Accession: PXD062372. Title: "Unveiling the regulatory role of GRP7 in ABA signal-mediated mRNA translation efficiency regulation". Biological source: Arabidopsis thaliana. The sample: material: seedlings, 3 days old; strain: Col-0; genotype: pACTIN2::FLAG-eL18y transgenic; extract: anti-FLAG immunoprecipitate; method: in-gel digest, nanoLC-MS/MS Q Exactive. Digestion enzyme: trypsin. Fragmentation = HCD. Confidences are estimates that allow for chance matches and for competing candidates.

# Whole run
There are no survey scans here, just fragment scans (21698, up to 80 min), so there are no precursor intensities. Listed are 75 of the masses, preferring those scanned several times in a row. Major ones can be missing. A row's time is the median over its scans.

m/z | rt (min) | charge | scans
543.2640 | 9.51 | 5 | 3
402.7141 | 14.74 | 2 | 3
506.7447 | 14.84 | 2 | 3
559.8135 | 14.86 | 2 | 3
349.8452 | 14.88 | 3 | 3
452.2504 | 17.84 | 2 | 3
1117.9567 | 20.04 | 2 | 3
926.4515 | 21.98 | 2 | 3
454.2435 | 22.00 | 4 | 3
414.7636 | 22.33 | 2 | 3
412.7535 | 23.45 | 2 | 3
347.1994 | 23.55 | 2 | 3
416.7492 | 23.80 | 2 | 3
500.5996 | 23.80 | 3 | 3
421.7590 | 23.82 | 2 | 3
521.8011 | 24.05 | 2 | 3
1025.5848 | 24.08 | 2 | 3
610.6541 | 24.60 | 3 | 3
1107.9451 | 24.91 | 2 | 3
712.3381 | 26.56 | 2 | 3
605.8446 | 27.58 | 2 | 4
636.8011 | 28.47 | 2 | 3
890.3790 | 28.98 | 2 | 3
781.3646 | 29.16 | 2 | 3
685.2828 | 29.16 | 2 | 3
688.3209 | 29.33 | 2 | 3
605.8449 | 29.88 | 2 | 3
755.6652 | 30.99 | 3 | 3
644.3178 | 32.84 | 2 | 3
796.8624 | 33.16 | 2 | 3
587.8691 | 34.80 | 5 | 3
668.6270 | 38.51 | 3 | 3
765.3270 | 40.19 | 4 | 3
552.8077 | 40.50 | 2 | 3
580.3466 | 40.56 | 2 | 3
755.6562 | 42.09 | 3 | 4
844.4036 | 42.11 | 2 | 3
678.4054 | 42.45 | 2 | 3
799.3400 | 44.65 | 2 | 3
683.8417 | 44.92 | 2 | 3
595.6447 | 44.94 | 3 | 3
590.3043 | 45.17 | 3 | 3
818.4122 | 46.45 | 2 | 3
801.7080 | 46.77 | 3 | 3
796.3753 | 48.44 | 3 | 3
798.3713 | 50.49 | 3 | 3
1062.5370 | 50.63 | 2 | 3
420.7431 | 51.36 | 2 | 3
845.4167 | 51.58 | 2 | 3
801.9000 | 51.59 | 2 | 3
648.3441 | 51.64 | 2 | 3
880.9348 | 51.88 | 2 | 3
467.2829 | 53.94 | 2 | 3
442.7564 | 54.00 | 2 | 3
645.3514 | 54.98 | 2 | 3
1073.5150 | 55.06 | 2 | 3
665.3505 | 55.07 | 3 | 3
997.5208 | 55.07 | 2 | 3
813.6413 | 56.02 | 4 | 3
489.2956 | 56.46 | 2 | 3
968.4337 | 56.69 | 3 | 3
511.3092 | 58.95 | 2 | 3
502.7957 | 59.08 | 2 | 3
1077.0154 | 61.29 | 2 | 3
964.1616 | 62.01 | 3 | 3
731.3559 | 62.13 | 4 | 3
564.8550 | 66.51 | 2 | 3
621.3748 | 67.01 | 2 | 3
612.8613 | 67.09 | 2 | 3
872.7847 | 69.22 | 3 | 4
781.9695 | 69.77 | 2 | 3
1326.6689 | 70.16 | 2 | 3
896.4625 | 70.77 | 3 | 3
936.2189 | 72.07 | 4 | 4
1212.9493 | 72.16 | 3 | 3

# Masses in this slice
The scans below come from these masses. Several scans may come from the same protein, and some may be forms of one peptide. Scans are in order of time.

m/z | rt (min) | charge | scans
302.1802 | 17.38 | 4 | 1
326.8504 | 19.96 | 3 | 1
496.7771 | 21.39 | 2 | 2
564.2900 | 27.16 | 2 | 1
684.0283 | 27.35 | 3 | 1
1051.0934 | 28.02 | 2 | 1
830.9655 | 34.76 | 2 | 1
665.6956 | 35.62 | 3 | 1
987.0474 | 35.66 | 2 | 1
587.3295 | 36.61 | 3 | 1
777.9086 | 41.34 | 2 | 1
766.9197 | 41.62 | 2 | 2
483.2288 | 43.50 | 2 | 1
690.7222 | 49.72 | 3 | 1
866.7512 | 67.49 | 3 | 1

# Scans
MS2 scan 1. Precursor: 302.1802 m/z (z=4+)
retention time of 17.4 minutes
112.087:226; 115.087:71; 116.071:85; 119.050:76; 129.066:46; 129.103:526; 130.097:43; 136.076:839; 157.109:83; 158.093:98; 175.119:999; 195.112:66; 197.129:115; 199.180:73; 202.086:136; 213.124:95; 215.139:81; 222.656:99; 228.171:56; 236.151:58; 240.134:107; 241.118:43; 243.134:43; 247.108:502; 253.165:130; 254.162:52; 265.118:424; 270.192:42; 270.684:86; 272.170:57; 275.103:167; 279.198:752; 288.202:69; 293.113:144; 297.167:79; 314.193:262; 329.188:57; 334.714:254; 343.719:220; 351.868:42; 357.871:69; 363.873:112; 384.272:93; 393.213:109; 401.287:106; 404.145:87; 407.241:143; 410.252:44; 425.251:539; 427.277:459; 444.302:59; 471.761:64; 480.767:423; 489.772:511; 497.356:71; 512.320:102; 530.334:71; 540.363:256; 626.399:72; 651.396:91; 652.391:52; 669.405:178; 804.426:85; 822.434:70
Peak assignments: 112.087 [R-NH3 immonium]; 136.076 [Y immonium]; 157.109 [y1-H2O]; 158.093 [y1-NH3]; 175.119 [y1]; 215.139 [int EL-CO]; 222.656 [y3^2+]; 228.171 [b2]; 243.134 [int EL]; 265.118 [int EY-CO]; 270.192 [int LR]; 270.684 [y4-NH3^2+]; 275.103 [int EY-H2O]; 279.198 [y4^2+]; 293.113 [int EY]; 314.193 [y2-NH3]; 334.714 [y5-H2O^2+]; 343.719 [y5^2+]; 425.251 [y6^2+]; 427.277 [y3-NH3]; 444.302 [y3]; 480.767 [y7-H2O^2+]; 489.772 [y7^2+]; 512.320 [int ELLR]; 540.363 [y4-NH3]; 669.405 [y5-NH3]
Assignment: VKEYELLRR (0.99)
Source protein: Large ribosomal subunit protein uL5z (RPL11A, P42795) (or a close relative)

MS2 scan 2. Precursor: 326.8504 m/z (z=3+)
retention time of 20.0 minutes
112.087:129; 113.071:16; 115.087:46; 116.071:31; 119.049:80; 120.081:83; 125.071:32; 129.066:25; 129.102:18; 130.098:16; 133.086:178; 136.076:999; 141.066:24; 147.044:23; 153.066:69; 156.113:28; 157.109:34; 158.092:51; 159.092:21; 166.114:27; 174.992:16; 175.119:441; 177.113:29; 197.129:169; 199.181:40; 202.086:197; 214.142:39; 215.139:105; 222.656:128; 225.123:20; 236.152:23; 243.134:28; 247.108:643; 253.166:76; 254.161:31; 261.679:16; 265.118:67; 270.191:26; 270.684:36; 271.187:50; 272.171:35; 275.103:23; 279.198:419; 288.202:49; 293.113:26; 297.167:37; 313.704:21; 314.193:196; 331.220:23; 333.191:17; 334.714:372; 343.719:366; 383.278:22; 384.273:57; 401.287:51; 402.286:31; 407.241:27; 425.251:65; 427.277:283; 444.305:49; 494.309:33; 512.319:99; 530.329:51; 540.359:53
Relative to scan 1, the neutral mass is about 227.16 Da lighter. Recurring here: scan 1's y1, y3, y3^2+, y4^2+, y5^2+ and y6^2+.
Peak assignments: 112.087 [R-NH3 immonium]; 136.076 [Y immonium]; 157.109 [y1-H2O]; 158.092 [y1-NH3]; 166.114 [y2^2+]; 175.119 [y1]; 214.142 [y3-NH3^2+]; 215.139 [int EL-CO]; 222.656 [y3^2+]; 225.123 [int EL-H2O]; 243.134 [int EL]; 265.118 [a2]; 270.191 [int LR]; 270.684 [y4-NH3^2+]; 275.103 [b2-H2O]; 279.198 [y4^2+]; 293.113 [b2]; 314.193 [y2-NH3]; 331.220 [y2]; 334.714 [y5-H2O^2+]; 343.719 [y5^2+]; 383.278 [int LLR]; 425.251 [y6^2+]; 427.277 [y3-NH3]; 444.305 [y3]; 512.319 [int ELLR]; 540.359 [y4-NH3]
Assignment: EYELLRR (0.99)
Source protein: Large ribosomal subunit protein uL5z (RPL11A, P42795) (or a close relative)

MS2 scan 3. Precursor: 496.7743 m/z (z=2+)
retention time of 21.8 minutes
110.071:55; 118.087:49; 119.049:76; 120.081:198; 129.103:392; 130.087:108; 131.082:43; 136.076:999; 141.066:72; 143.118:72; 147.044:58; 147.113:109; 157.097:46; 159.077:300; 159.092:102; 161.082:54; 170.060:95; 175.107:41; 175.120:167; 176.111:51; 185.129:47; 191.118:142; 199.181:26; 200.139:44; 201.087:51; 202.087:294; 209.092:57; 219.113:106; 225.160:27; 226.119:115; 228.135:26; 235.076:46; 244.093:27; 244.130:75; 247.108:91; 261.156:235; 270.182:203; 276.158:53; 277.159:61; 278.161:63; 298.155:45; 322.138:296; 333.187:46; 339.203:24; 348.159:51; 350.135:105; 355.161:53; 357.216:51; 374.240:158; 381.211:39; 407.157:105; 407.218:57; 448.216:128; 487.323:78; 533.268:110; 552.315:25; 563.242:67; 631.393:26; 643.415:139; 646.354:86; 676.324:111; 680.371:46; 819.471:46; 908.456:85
Peak assignments: 129.103 [y1-H2O]; 130.087 [y1-NH3]; 136.076 [Y immonium]; 147.113 [y1]; 244.130 [y2-NH3]; 261.156 [y2]; 270.182 [int GVI]; 322.138 [a2]; 350.135 [b2]; 357.216 [y3-NH3]; 374.240 [y3]; 407.157 [b3]; 487.323 [y4]; 643.415 [y6]
Assignment: [+57.0215]-YEGVILNK (0.50) or YE[+57.0215]GVILNK (0.25)
The peaks do not settle the modification site.
Source protein: Large ribosomal subunit protein uL5z (RPL11A, P42795) (or a close relative), if the peptide is right

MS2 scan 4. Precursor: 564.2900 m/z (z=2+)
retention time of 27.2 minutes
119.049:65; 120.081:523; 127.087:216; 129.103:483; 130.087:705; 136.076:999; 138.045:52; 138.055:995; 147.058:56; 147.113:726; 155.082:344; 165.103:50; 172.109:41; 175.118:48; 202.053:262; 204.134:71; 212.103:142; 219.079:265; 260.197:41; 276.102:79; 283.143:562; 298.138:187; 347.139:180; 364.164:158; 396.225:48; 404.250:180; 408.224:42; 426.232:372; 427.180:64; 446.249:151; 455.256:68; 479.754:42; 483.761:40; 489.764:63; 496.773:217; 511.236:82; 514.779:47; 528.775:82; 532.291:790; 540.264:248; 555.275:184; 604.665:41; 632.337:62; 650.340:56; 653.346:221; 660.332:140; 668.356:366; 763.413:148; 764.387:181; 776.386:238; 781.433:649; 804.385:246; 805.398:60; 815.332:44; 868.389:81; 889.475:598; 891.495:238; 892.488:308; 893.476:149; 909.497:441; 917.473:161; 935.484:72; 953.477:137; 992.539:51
Peak assignments: 129.103 [y1-H2O]; 130.087 [y1-NH3]; 147.113 [y1]; 155.082 [b2-CH4SO]; 219.079 [b2]; 260.197 [y2]; 283.143 [b3-CH4SO]; 347.139 [b3]; 396.225 [b4-CH4SO]; 404.250 [y4]; 446.249 [y8-H2O^2+]; 455.256 [y8^2+]; 496.773 [y9-CH4SO^2+]; 528.775 [y9^2+]; 532.291 [precursor-CH4SO^2+]; 555.275 [y5]; 650.340 [y6-H2O]; 660.332 [b6-CH4SO]; 668.356 [y6]; 781.433 [y7]; 804.385 [b8-CH4SO]; 868.389 [b8]; 891.495 [y8-H2O]; 892.488 [y8-NH3]; 909.497 [y8]; 917.473 [b9-CH4SO]; 992.539 [y9-CH4SO]
Assignment: AM[+15.9949]QLLESGLK with a sodium ion in place of a proton (+21.982 Da) (unlocalised) (0.90)
Source protein: Large ribosomal subunit protein uL5z (RPL11A, P42795) (or a close relative)

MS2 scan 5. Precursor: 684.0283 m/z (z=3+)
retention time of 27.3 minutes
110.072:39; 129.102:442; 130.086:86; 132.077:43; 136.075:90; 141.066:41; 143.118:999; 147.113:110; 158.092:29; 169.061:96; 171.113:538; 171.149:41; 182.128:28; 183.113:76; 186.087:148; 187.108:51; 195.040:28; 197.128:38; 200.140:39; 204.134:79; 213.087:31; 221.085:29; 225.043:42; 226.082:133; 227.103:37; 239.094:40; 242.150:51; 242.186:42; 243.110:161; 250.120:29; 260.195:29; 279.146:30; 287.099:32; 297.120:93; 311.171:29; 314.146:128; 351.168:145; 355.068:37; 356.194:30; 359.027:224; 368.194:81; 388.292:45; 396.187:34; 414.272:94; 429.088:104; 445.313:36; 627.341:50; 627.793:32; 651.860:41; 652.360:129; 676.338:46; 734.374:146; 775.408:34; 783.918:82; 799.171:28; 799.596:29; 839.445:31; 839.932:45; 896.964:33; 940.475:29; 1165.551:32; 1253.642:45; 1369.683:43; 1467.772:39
Peak assignments: 129.102 [y1-H2O]; 130.086 [y1-NH3]; 136.075 [Y immonium]; 143.118 [a2]; 147.113 [y1]; 158.092 [int AN-CO]; 171.113 [b2]; 186.087 [int AN]; 242.150 [b3]; 242.186 [int LK]; 243.110 [int NQ]; 314.146 [int ANQ]; 356.194 [b4]; 388.292 [y3]; 627.341 [y9^2+]; 676.338 [y10-NH3^2+]; 734.374 [y11^2+]; 775.408 [y12-NH3^2+]; 783.918 [y12^2+]; 839.445 [y13-NH3^2+]; 940.475 [y15^2+]; 1253.642 [y9]; 1467.772 [y11]
Assignment: AVANQVVDNYYRPD[+57.0215]LKK (0.55) or AVANQVVDNYYRPDLK[+57.0215]K (0.10)
The peaks do not settle the modification site.
Source protein: Large ribosomal subunit protein eL28z (RPL28A, O82204), if the peptide is right

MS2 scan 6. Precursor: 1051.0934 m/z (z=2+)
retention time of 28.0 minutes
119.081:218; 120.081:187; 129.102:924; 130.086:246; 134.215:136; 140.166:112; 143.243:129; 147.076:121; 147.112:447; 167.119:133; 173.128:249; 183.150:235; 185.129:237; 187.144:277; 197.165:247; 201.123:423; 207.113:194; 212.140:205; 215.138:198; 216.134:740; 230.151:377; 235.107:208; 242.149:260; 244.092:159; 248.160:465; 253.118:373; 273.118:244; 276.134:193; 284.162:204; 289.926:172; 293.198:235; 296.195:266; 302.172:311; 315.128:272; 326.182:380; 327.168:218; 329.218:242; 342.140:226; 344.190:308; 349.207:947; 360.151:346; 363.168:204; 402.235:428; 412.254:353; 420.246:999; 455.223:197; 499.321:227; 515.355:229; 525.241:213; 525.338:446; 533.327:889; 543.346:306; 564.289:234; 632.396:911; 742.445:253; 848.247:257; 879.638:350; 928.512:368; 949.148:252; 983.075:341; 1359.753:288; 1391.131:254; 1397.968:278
Peak assignments: 129.102 [y1-H2O]; 130.086 [y1-NH3]; 147.112 [y1]; 173.128 [int TV-CO]; 185.129 [int LA]; 187.144 [int TI-CO]; 201.123 [int TV]; 212.140 [b2-H2O]; 215.138 [int TI]; 230.151 [b2]; 242.149 [int IQ]; 244.092 [int DQ]; 248.160 [y2]; 284.162 [int TVT-H2O]; 302.172 [int TVT]; 315.128 [int DQA]; 329.218 [b3]; 349.207 [y3]; 402.235 [y4-H2O]; 412.254 [b4-H2O]; 420.246 [y4]; 515.355 [a5]; 525.338 [b5-H2O]; 533.327 [y5]; 543.346 [b5]; 632.396 [y6]; 742.445 [b7]; 928.512 [b9]; 1359.753 [y13]
Assignment: KTVTIQAADKDQAVVLATTK (0.99)
Source protein: Large ribosomal subunit protein eL28z (RPL28A, O82204)

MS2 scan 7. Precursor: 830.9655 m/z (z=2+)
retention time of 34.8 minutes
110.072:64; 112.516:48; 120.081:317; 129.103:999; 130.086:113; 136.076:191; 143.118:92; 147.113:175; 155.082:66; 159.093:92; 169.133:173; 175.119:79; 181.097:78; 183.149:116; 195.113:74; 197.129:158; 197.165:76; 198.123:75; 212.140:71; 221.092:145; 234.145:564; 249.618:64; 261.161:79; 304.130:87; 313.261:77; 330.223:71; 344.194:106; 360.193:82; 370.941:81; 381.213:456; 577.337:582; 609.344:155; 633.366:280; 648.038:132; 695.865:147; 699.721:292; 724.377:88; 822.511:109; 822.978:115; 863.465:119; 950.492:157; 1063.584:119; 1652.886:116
Peak assignments: 120.081 [F immonium]; 129.103 [y1-H2O]; 130.086 [y1-NH3]; 147.113 [y1]; 234.145 [y2]; 313.261 [a3]; 381.213 [y3]; 577.337 [y5]; 863.465 [y8]; 950.492 [y9]; 1063.584 [y10]
Assignment: KVLEQLSGQTPVFSK (0.99)
Source protein: Large ribosomal subunit protein uL5z (RPL11A, P42795) (or a close relative)

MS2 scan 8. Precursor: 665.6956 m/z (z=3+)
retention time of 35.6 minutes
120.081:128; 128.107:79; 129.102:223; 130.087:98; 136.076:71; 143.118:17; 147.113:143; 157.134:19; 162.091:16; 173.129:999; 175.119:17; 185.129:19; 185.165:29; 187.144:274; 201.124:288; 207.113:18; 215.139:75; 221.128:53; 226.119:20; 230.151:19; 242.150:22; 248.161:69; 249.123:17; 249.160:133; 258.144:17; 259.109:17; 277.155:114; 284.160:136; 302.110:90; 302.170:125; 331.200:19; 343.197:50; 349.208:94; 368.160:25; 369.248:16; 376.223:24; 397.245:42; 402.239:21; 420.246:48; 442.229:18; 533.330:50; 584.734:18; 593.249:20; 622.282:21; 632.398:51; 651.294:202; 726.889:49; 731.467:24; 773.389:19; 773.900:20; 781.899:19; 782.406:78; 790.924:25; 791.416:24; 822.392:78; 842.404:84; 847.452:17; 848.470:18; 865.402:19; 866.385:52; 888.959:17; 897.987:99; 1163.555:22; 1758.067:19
Against scan 6, the neutral mass is about 106.11 Da lighter. Shared peaks include that scan's y1, y2, y3, y4, y5 and y6. Moved by the same mass: that scan's b9 to 822.392 (b8 here).
Peak assignments: 129.102 [y1-H2O]; 130.087 [y1-NH3]; 147.113 [y1]; 157.134 [int LA-CO]; 173.129 [a2]; 185.129 [int LA]; 187.144 [int TI-CO]; 201.124 [b2]; 215.139 [int TI]; 230.151 [y2-H2O]; 242.150 [int IQ]; 248.161 [y2]; 284.160 [b3-H2O]; 302.170 [b3]; 331.200 [y3-H2O]; 343.197 [int TIQ]; 349.208 [y3]; 397.245 [b4-H2O]; 402.239 [y4-H2O]; 420.246 [y4]; 533.330 [y5]; 632.398 [y6]; 726.889 [y14^2+]; 731.467 [y7]; 782.406 [y15-NH3^2+]; 790.924 [y15^2+]; 822.392 [b8]; 847.452 [y16^2+]; 897.987 [y17^2+]
Assignment: TVTIQAADKDQAVVLATTK and a sodium ion in place of a proton (+21.982 Da), position not fixed by the fragments (0.90)
Source protein: Large ribosomal subunit protein eL28z (RPL28A, O82204)

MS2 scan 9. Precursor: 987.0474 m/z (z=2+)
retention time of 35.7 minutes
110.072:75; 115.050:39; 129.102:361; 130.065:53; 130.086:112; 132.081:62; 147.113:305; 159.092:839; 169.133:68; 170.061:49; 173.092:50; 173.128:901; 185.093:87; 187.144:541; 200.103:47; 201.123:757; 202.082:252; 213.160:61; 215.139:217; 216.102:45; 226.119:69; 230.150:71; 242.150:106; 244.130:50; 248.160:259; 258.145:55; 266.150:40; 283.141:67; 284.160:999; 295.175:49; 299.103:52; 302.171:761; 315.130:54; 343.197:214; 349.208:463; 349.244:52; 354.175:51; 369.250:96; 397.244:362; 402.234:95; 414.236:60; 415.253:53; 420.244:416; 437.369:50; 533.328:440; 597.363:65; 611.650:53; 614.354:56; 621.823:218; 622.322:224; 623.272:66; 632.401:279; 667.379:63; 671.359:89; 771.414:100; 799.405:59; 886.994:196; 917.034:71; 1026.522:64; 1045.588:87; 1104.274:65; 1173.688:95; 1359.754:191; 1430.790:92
Relative to scan 8, this peptide measures about 21.98 Da lighter. The peaks in common include that scan's b2, b3, y1, y2, y3, y4, y5 and y6. Shifted by that mass, divided by the ion's charge: scan 8's y17^2+ to 886.994.
Peak assignments: 129.102 [y1-H2O]; 130.086 [y1-NH3]; 147.113 [y1]; 173.092 [int AT]; 173.128 [a2]; 187.144 [int TI-CO]; 200.103 [int QA]; 201.123 [b2]; 213.160 [int VL]; 215.139 [int TI]; 230.150 [y2-H2O]; 242.150 [int IQ]; 244.130 [int DK]; 248.160 [y2]; 284.160 [b3-H2O]; 302.171 [b3]; 315.130 [int DQA]; 343.197 [int TIQ]; 349.208 [y3]; 397.244 [b4-H2O]; 402.234 [y4-H2O]; 414.236 [int TIQA]; 415.253 [b4]; 420.244 [y4]; 533.328 [y5]; 614.354 [b6]; 621.823 [b12^2+]; 622.322 [b12^2+ isotope]; 632.401 [y6]; 667.379 [b7-H2O]; 671.359 [b13^2+]; 771.414 [y15-NH3^2+]; 886.994 [y17^2+]; 1026.522 [b10-NH3]; 1045.588 [y10]; 1173.688 [y11]; 1359.754 [y13]; 1430.790 [y14]
Assignment: TVTIQAADKDQAVVLATTK (0.99)
Source protein: Large ribosomal subunit protein eL28z (RPL28A, O82204)

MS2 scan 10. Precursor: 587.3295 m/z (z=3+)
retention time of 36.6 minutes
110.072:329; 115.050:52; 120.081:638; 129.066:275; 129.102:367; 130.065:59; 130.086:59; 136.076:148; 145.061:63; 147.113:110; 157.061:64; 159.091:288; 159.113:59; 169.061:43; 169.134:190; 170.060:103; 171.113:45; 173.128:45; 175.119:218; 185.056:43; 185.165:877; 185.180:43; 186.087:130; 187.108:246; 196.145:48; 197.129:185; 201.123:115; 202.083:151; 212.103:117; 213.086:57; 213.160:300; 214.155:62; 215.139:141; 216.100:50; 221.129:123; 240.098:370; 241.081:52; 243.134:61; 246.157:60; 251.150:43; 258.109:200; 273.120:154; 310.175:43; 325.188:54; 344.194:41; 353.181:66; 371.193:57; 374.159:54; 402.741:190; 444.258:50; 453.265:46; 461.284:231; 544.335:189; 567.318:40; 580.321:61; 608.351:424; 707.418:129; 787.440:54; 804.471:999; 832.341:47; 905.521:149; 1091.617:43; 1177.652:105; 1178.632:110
Peak assignments: 120.081 [F immonium]; 145.061 [int SG]; 169.134 [int PV-CO]; 173.128 [int LS-CO]; 175.119 [y1]; 185.165 [a2]; 186.087 [int GQ]; 197.129 [int PV]; 201.123 [int LS]; 213.160 [b2]; 215.139 [int LE-CO]; 240.098 [int EQ-H2O]; 243.134 [int LE]; 246.157 [y2]; 258.109 [int EQ]; 273.120 [int SGQ]; 344.194 [int PVF]; 353.181 [int LEQ-H2O]; 371.193 [int LEQ]; 402.741 [y7^2+]; 444.258 [y4-NH3]; 453.265 [y8^2+]; 461.284 [y4]; 580.321 [y11-H2O^2+]; 608.351 [y5]; 707.418 [y6]; 787.440 [y7-NH3]; 804.471 [y7]; 905.521 [y8]
Assignment: VLEQLSGQTPVFSKAR (0.99)
Source protein: Large ribosomal subunit protein uL5z (RPL11A, P42795) (or a close relative)

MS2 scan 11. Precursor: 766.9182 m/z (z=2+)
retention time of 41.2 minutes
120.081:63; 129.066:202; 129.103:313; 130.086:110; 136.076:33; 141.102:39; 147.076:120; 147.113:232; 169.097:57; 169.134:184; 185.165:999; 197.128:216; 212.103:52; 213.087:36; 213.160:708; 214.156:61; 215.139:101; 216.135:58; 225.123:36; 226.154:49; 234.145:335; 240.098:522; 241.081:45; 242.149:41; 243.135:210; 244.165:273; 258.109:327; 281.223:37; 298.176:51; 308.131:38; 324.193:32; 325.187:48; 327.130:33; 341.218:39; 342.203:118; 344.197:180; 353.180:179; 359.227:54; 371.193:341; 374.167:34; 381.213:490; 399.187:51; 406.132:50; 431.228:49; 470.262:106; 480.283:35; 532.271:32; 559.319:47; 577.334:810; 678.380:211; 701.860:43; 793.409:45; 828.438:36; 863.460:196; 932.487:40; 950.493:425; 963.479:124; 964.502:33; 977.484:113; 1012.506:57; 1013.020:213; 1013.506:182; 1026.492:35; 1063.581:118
Compared with scan 7, this peptide measures about 128.09 Da lighter. The peaks in common include scan 7's y1, y2, y3, y5, y8, y9 and y10.
Peak assignments: 120.081 [F immonium]; 129.103 [y1-H2O]; 130.086 [y1-NH3]; 147.113 [y1]; 169.134 [int PV-CO]; 185.165 [a2]; 197.128 [int PV]; 213.160 [b2]; 214.156 [int QL-CO]; 215.139 [int LE-CO]; 216.135 [y2-H2O]; 225.123 [int LE-H2O]; 234.145 [y2]; 240.098 [int EQ-H2O]; 242.149 [int QL]; 243.135 [int LE]; 258.109 [int EQ]; 298.176 [int TPV]; 324.193 [b3-H2O]; 342.203 [b3]; 344.197 [int PVF]; 353.180 [int LEQ-H2O]; 371.193 [int LEQ]; 374.167 [int SGQT]; 381.213 [y3]; 431.228 [int PVFS]; 470.262 [b4]; 480.283 [y4]; 559.319 [y5-H2O]; 577.334 [y5]; 678.380 [y6]; 863.460 [y8]; 932.487 [y9-H2O]; 950.493 [y9]; 1063.581 [y10]
Assignment: VLEQLSGQTPVFSK (0.99)
Source protein: Large ribosomal subunit protein uL5z (RPL11A, P42795) (or a close relative)

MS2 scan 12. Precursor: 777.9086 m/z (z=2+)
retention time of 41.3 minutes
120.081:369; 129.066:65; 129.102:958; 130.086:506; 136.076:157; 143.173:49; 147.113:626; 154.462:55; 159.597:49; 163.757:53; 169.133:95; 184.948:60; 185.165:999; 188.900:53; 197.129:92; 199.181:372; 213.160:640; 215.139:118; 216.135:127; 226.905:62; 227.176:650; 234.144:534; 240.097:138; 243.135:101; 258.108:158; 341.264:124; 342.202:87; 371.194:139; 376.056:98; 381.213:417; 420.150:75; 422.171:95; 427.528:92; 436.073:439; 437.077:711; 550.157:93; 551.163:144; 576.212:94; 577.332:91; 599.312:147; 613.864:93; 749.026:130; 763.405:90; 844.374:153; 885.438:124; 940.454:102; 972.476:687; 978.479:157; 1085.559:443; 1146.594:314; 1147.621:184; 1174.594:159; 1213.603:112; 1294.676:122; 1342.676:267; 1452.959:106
Peak assignments: nothing assigned
Assignment: no peptide assigned

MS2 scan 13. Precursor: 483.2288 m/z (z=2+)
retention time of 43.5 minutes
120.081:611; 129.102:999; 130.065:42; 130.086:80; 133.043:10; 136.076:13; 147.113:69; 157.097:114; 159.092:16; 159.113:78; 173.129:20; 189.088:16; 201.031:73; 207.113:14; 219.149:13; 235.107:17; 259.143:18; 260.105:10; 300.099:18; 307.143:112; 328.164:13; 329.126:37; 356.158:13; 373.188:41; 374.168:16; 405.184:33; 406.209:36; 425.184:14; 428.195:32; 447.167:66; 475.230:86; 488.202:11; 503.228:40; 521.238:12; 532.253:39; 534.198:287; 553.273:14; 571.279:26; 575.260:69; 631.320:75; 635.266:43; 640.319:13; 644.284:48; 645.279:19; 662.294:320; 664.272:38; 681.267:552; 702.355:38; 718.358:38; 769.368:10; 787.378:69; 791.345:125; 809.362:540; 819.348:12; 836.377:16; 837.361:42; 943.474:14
Peak assignments: 129.102 [a2]; 157.097 [b2]; 189.088 [int ST]; 373.188 [y3-H2O]; 374.168 [y3-NH3]; 405.184 [y7^2+]; 575.260 [b6]; 644.284 [b7-H2O]; 645.279 [b7-NH3]; 662.294 [b7]; 791.345 [b8]; 809.362 [y7]
Assignment: GVQ[+0.9840]STTSER (0.25)
Source protein: CRM-domain containing factor CFM3A, chloroplastic/mitochondrial (CFM3A, F4J2U9), if the peptide is right

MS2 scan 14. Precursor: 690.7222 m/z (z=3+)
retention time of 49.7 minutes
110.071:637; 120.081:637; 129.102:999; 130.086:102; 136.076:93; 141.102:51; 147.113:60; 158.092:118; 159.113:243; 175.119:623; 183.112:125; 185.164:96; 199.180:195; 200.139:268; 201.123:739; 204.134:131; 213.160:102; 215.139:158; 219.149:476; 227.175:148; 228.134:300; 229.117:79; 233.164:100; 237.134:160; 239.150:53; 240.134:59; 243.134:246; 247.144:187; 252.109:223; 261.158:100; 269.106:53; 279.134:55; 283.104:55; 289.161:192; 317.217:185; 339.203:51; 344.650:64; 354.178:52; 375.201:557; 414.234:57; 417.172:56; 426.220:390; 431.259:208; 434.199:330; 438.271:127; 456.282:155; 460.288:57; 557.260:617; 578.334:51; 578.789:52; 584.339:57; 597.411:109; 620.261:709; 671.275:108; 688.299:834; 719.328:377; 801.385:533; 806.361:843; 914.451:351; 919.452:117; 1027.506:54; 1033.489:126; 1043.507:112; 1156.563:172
Peak assignments: 158.092 [y1-NH3]; 175.119 [y1]; 201.123 [a2]; 229.117 [b2]; 339.203 [b3-H2O]; 414.234 [int NISV]; 417.172 [y4-NH3]; 434.199 [y4]; 438.271 [b4-H2O]; 456.282 [b4]; 584.339 [b5]; 620.261 [y6]; 719.328 [y7]; 806.361 [y8]; 919.452 [y9]; 1033.489 [y10]
Assignment: DIKVQKLVLNISVGESGDR (0.99)
Source protein: Large ribosomal subunit protein uL5z (RPL11A, P42795) (or a close relative)
Probably mixed in: FVVHNTSELELLMMHNR [z=3] - 247.144 [b2]; 289.161 [y2]; 426.220 [y3]; 557.260 [y4]; 688.299 [y5]; 801.385 [y6]; 1043.507 [y8]; 1156.563 [b10]

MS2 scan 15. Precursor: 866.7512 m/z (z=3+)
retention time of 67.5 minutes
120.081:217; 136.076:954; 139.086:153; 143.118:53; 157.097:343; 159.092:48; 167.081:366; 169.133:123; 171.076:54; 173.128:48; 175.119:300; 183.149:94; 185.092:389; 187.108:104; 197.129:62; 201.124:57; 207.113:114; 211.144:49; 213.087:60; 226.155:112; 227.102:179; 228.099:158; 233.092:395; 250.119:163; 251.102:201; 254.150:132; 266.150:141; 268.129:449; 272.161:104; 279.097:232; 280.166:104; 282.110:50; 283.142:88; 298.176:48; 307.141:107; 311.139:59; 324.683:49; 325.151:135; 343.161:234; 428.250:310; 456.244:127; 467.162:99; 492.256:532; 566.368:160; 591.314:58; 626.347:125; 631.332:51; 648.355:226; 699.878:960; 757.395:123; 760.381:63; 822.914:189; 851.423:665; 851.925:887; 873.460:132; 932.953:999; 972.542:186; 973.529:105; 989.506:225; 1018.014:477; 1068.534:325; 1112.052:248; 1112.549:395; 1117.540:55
Peak assignments: 120.081 [F immonium]; 136.076 [Y immonium]; 157.097 [int PS-CO]; 167.081 [int PS-H2O]; 175.119 [y1]; 185.092 [int PS]; 213.087 [int DP]; 251.102 [a2]; 254.150 [int TGI-H2O]; 272.161 [int TGI]; 279.097 [b2]; 283.142 [int FY-CO]; 311.139 [int FY]; 324.683 [y5^2+]; 343.161 [int PSTG]; 456.244 [int PSTGI]; 467.162 [int YGMD]; 492.256 [y4]; 626.347 [y10^2+]; 631.332 [y5-NH3]; 648.355 [y5]; 699.878 [y11^2+]; 757.395 [y12^2+]; 760.381 [y6-NH3]; 822.914 [y13^2+]; 851.423 [y14^2+]; 851.925 [y14^2+ isotope]; 873.460 [y7-NH3]; 932.953 [y15^2+]; 989.506 [y16^2+]; 1018.014 [y17^2+]; 1068.534 [y18^2+]; 1112.052 [y19^2+]; 1112.549 [y19^2+ isotope]
Assignment: YDPSTGIYGMDFYVVLERPGYR (0.99)
Source protein: Large ribosomal subunit protein uL5z (RPL11A, P42795) (or a close relative)

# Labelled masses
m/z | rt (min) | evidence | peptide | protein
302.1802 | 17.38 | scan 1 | VKEYELLRR | RPL11A (or a close relative)
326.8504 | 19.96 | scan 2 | EYELLRR | RPL11A (or a close relative)
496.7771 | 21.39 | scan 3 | [+57.0215]-YEGVILNK (uncertain) | RPL11A (or a close relative), if the peptide is right
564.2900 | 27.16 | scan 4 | AM[+15.9949]QLLESGLK with a sodium ion in place of a proton (+21.982 Da); the site is not settled | RPL11A (or a close relative)
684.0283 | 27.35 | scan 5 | AVANQVVDNYYRPD[+57.0215]LKK (uncertain) | RPL28A, if the peptide is right
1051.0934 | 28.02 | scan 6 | KTVTIQAADKDQAVVLATTK | RPL28A
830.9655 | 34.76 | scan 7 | KVLEQLSGQTPVFSK | RPL11A (or a close relative)
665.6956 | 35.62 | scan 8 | TVTIQAADKDQAVVLATTK with a sodium ion in place of a proton (+21.982 Da) (unlocalised) | RPL28A
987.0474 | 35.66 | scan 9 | TVTIQAADKDQAVVLATTK | RPL28A
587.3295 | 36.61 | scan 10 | VLEQLSGQTPVFSKAR | RPL11A (or a close relative)
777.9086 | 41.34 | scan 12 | no label | -
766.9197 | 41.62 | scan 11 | VLEQLSGQTPVFSK | RPL11A (or a close relative)
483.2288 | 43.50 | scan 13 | GVQ[+0.9840]STTSER (only a guess) | CFM3A, if the peptide is right
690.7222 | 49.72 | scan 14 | DIKVQKLVLNISVGESGDR | RPL11A (or a close relative)
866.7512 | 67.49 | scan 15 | YDPSTGIYGMDFYVVLERPGYR | RPL11A (or a close relative)

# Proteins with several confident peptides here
- Scans 1, 2, 4, 7, 10, 11, 14 and 15: 8 peptides of Large ribosomal subunit protein uL5z (RPL11A, P42795). These scans cover residues 13-31, 37-53, 78-96 and 118-139 of its 182 residues. Each could also come from a close relative. Scan 3 may belong here too.
- Scans 6, 8 and 9: 2 peptides of Large ribosomal subunit protein eL28z (RPL28A, O82204). These scans cover residues 55-74 of its 143 residues. Scan 5 may belong here too.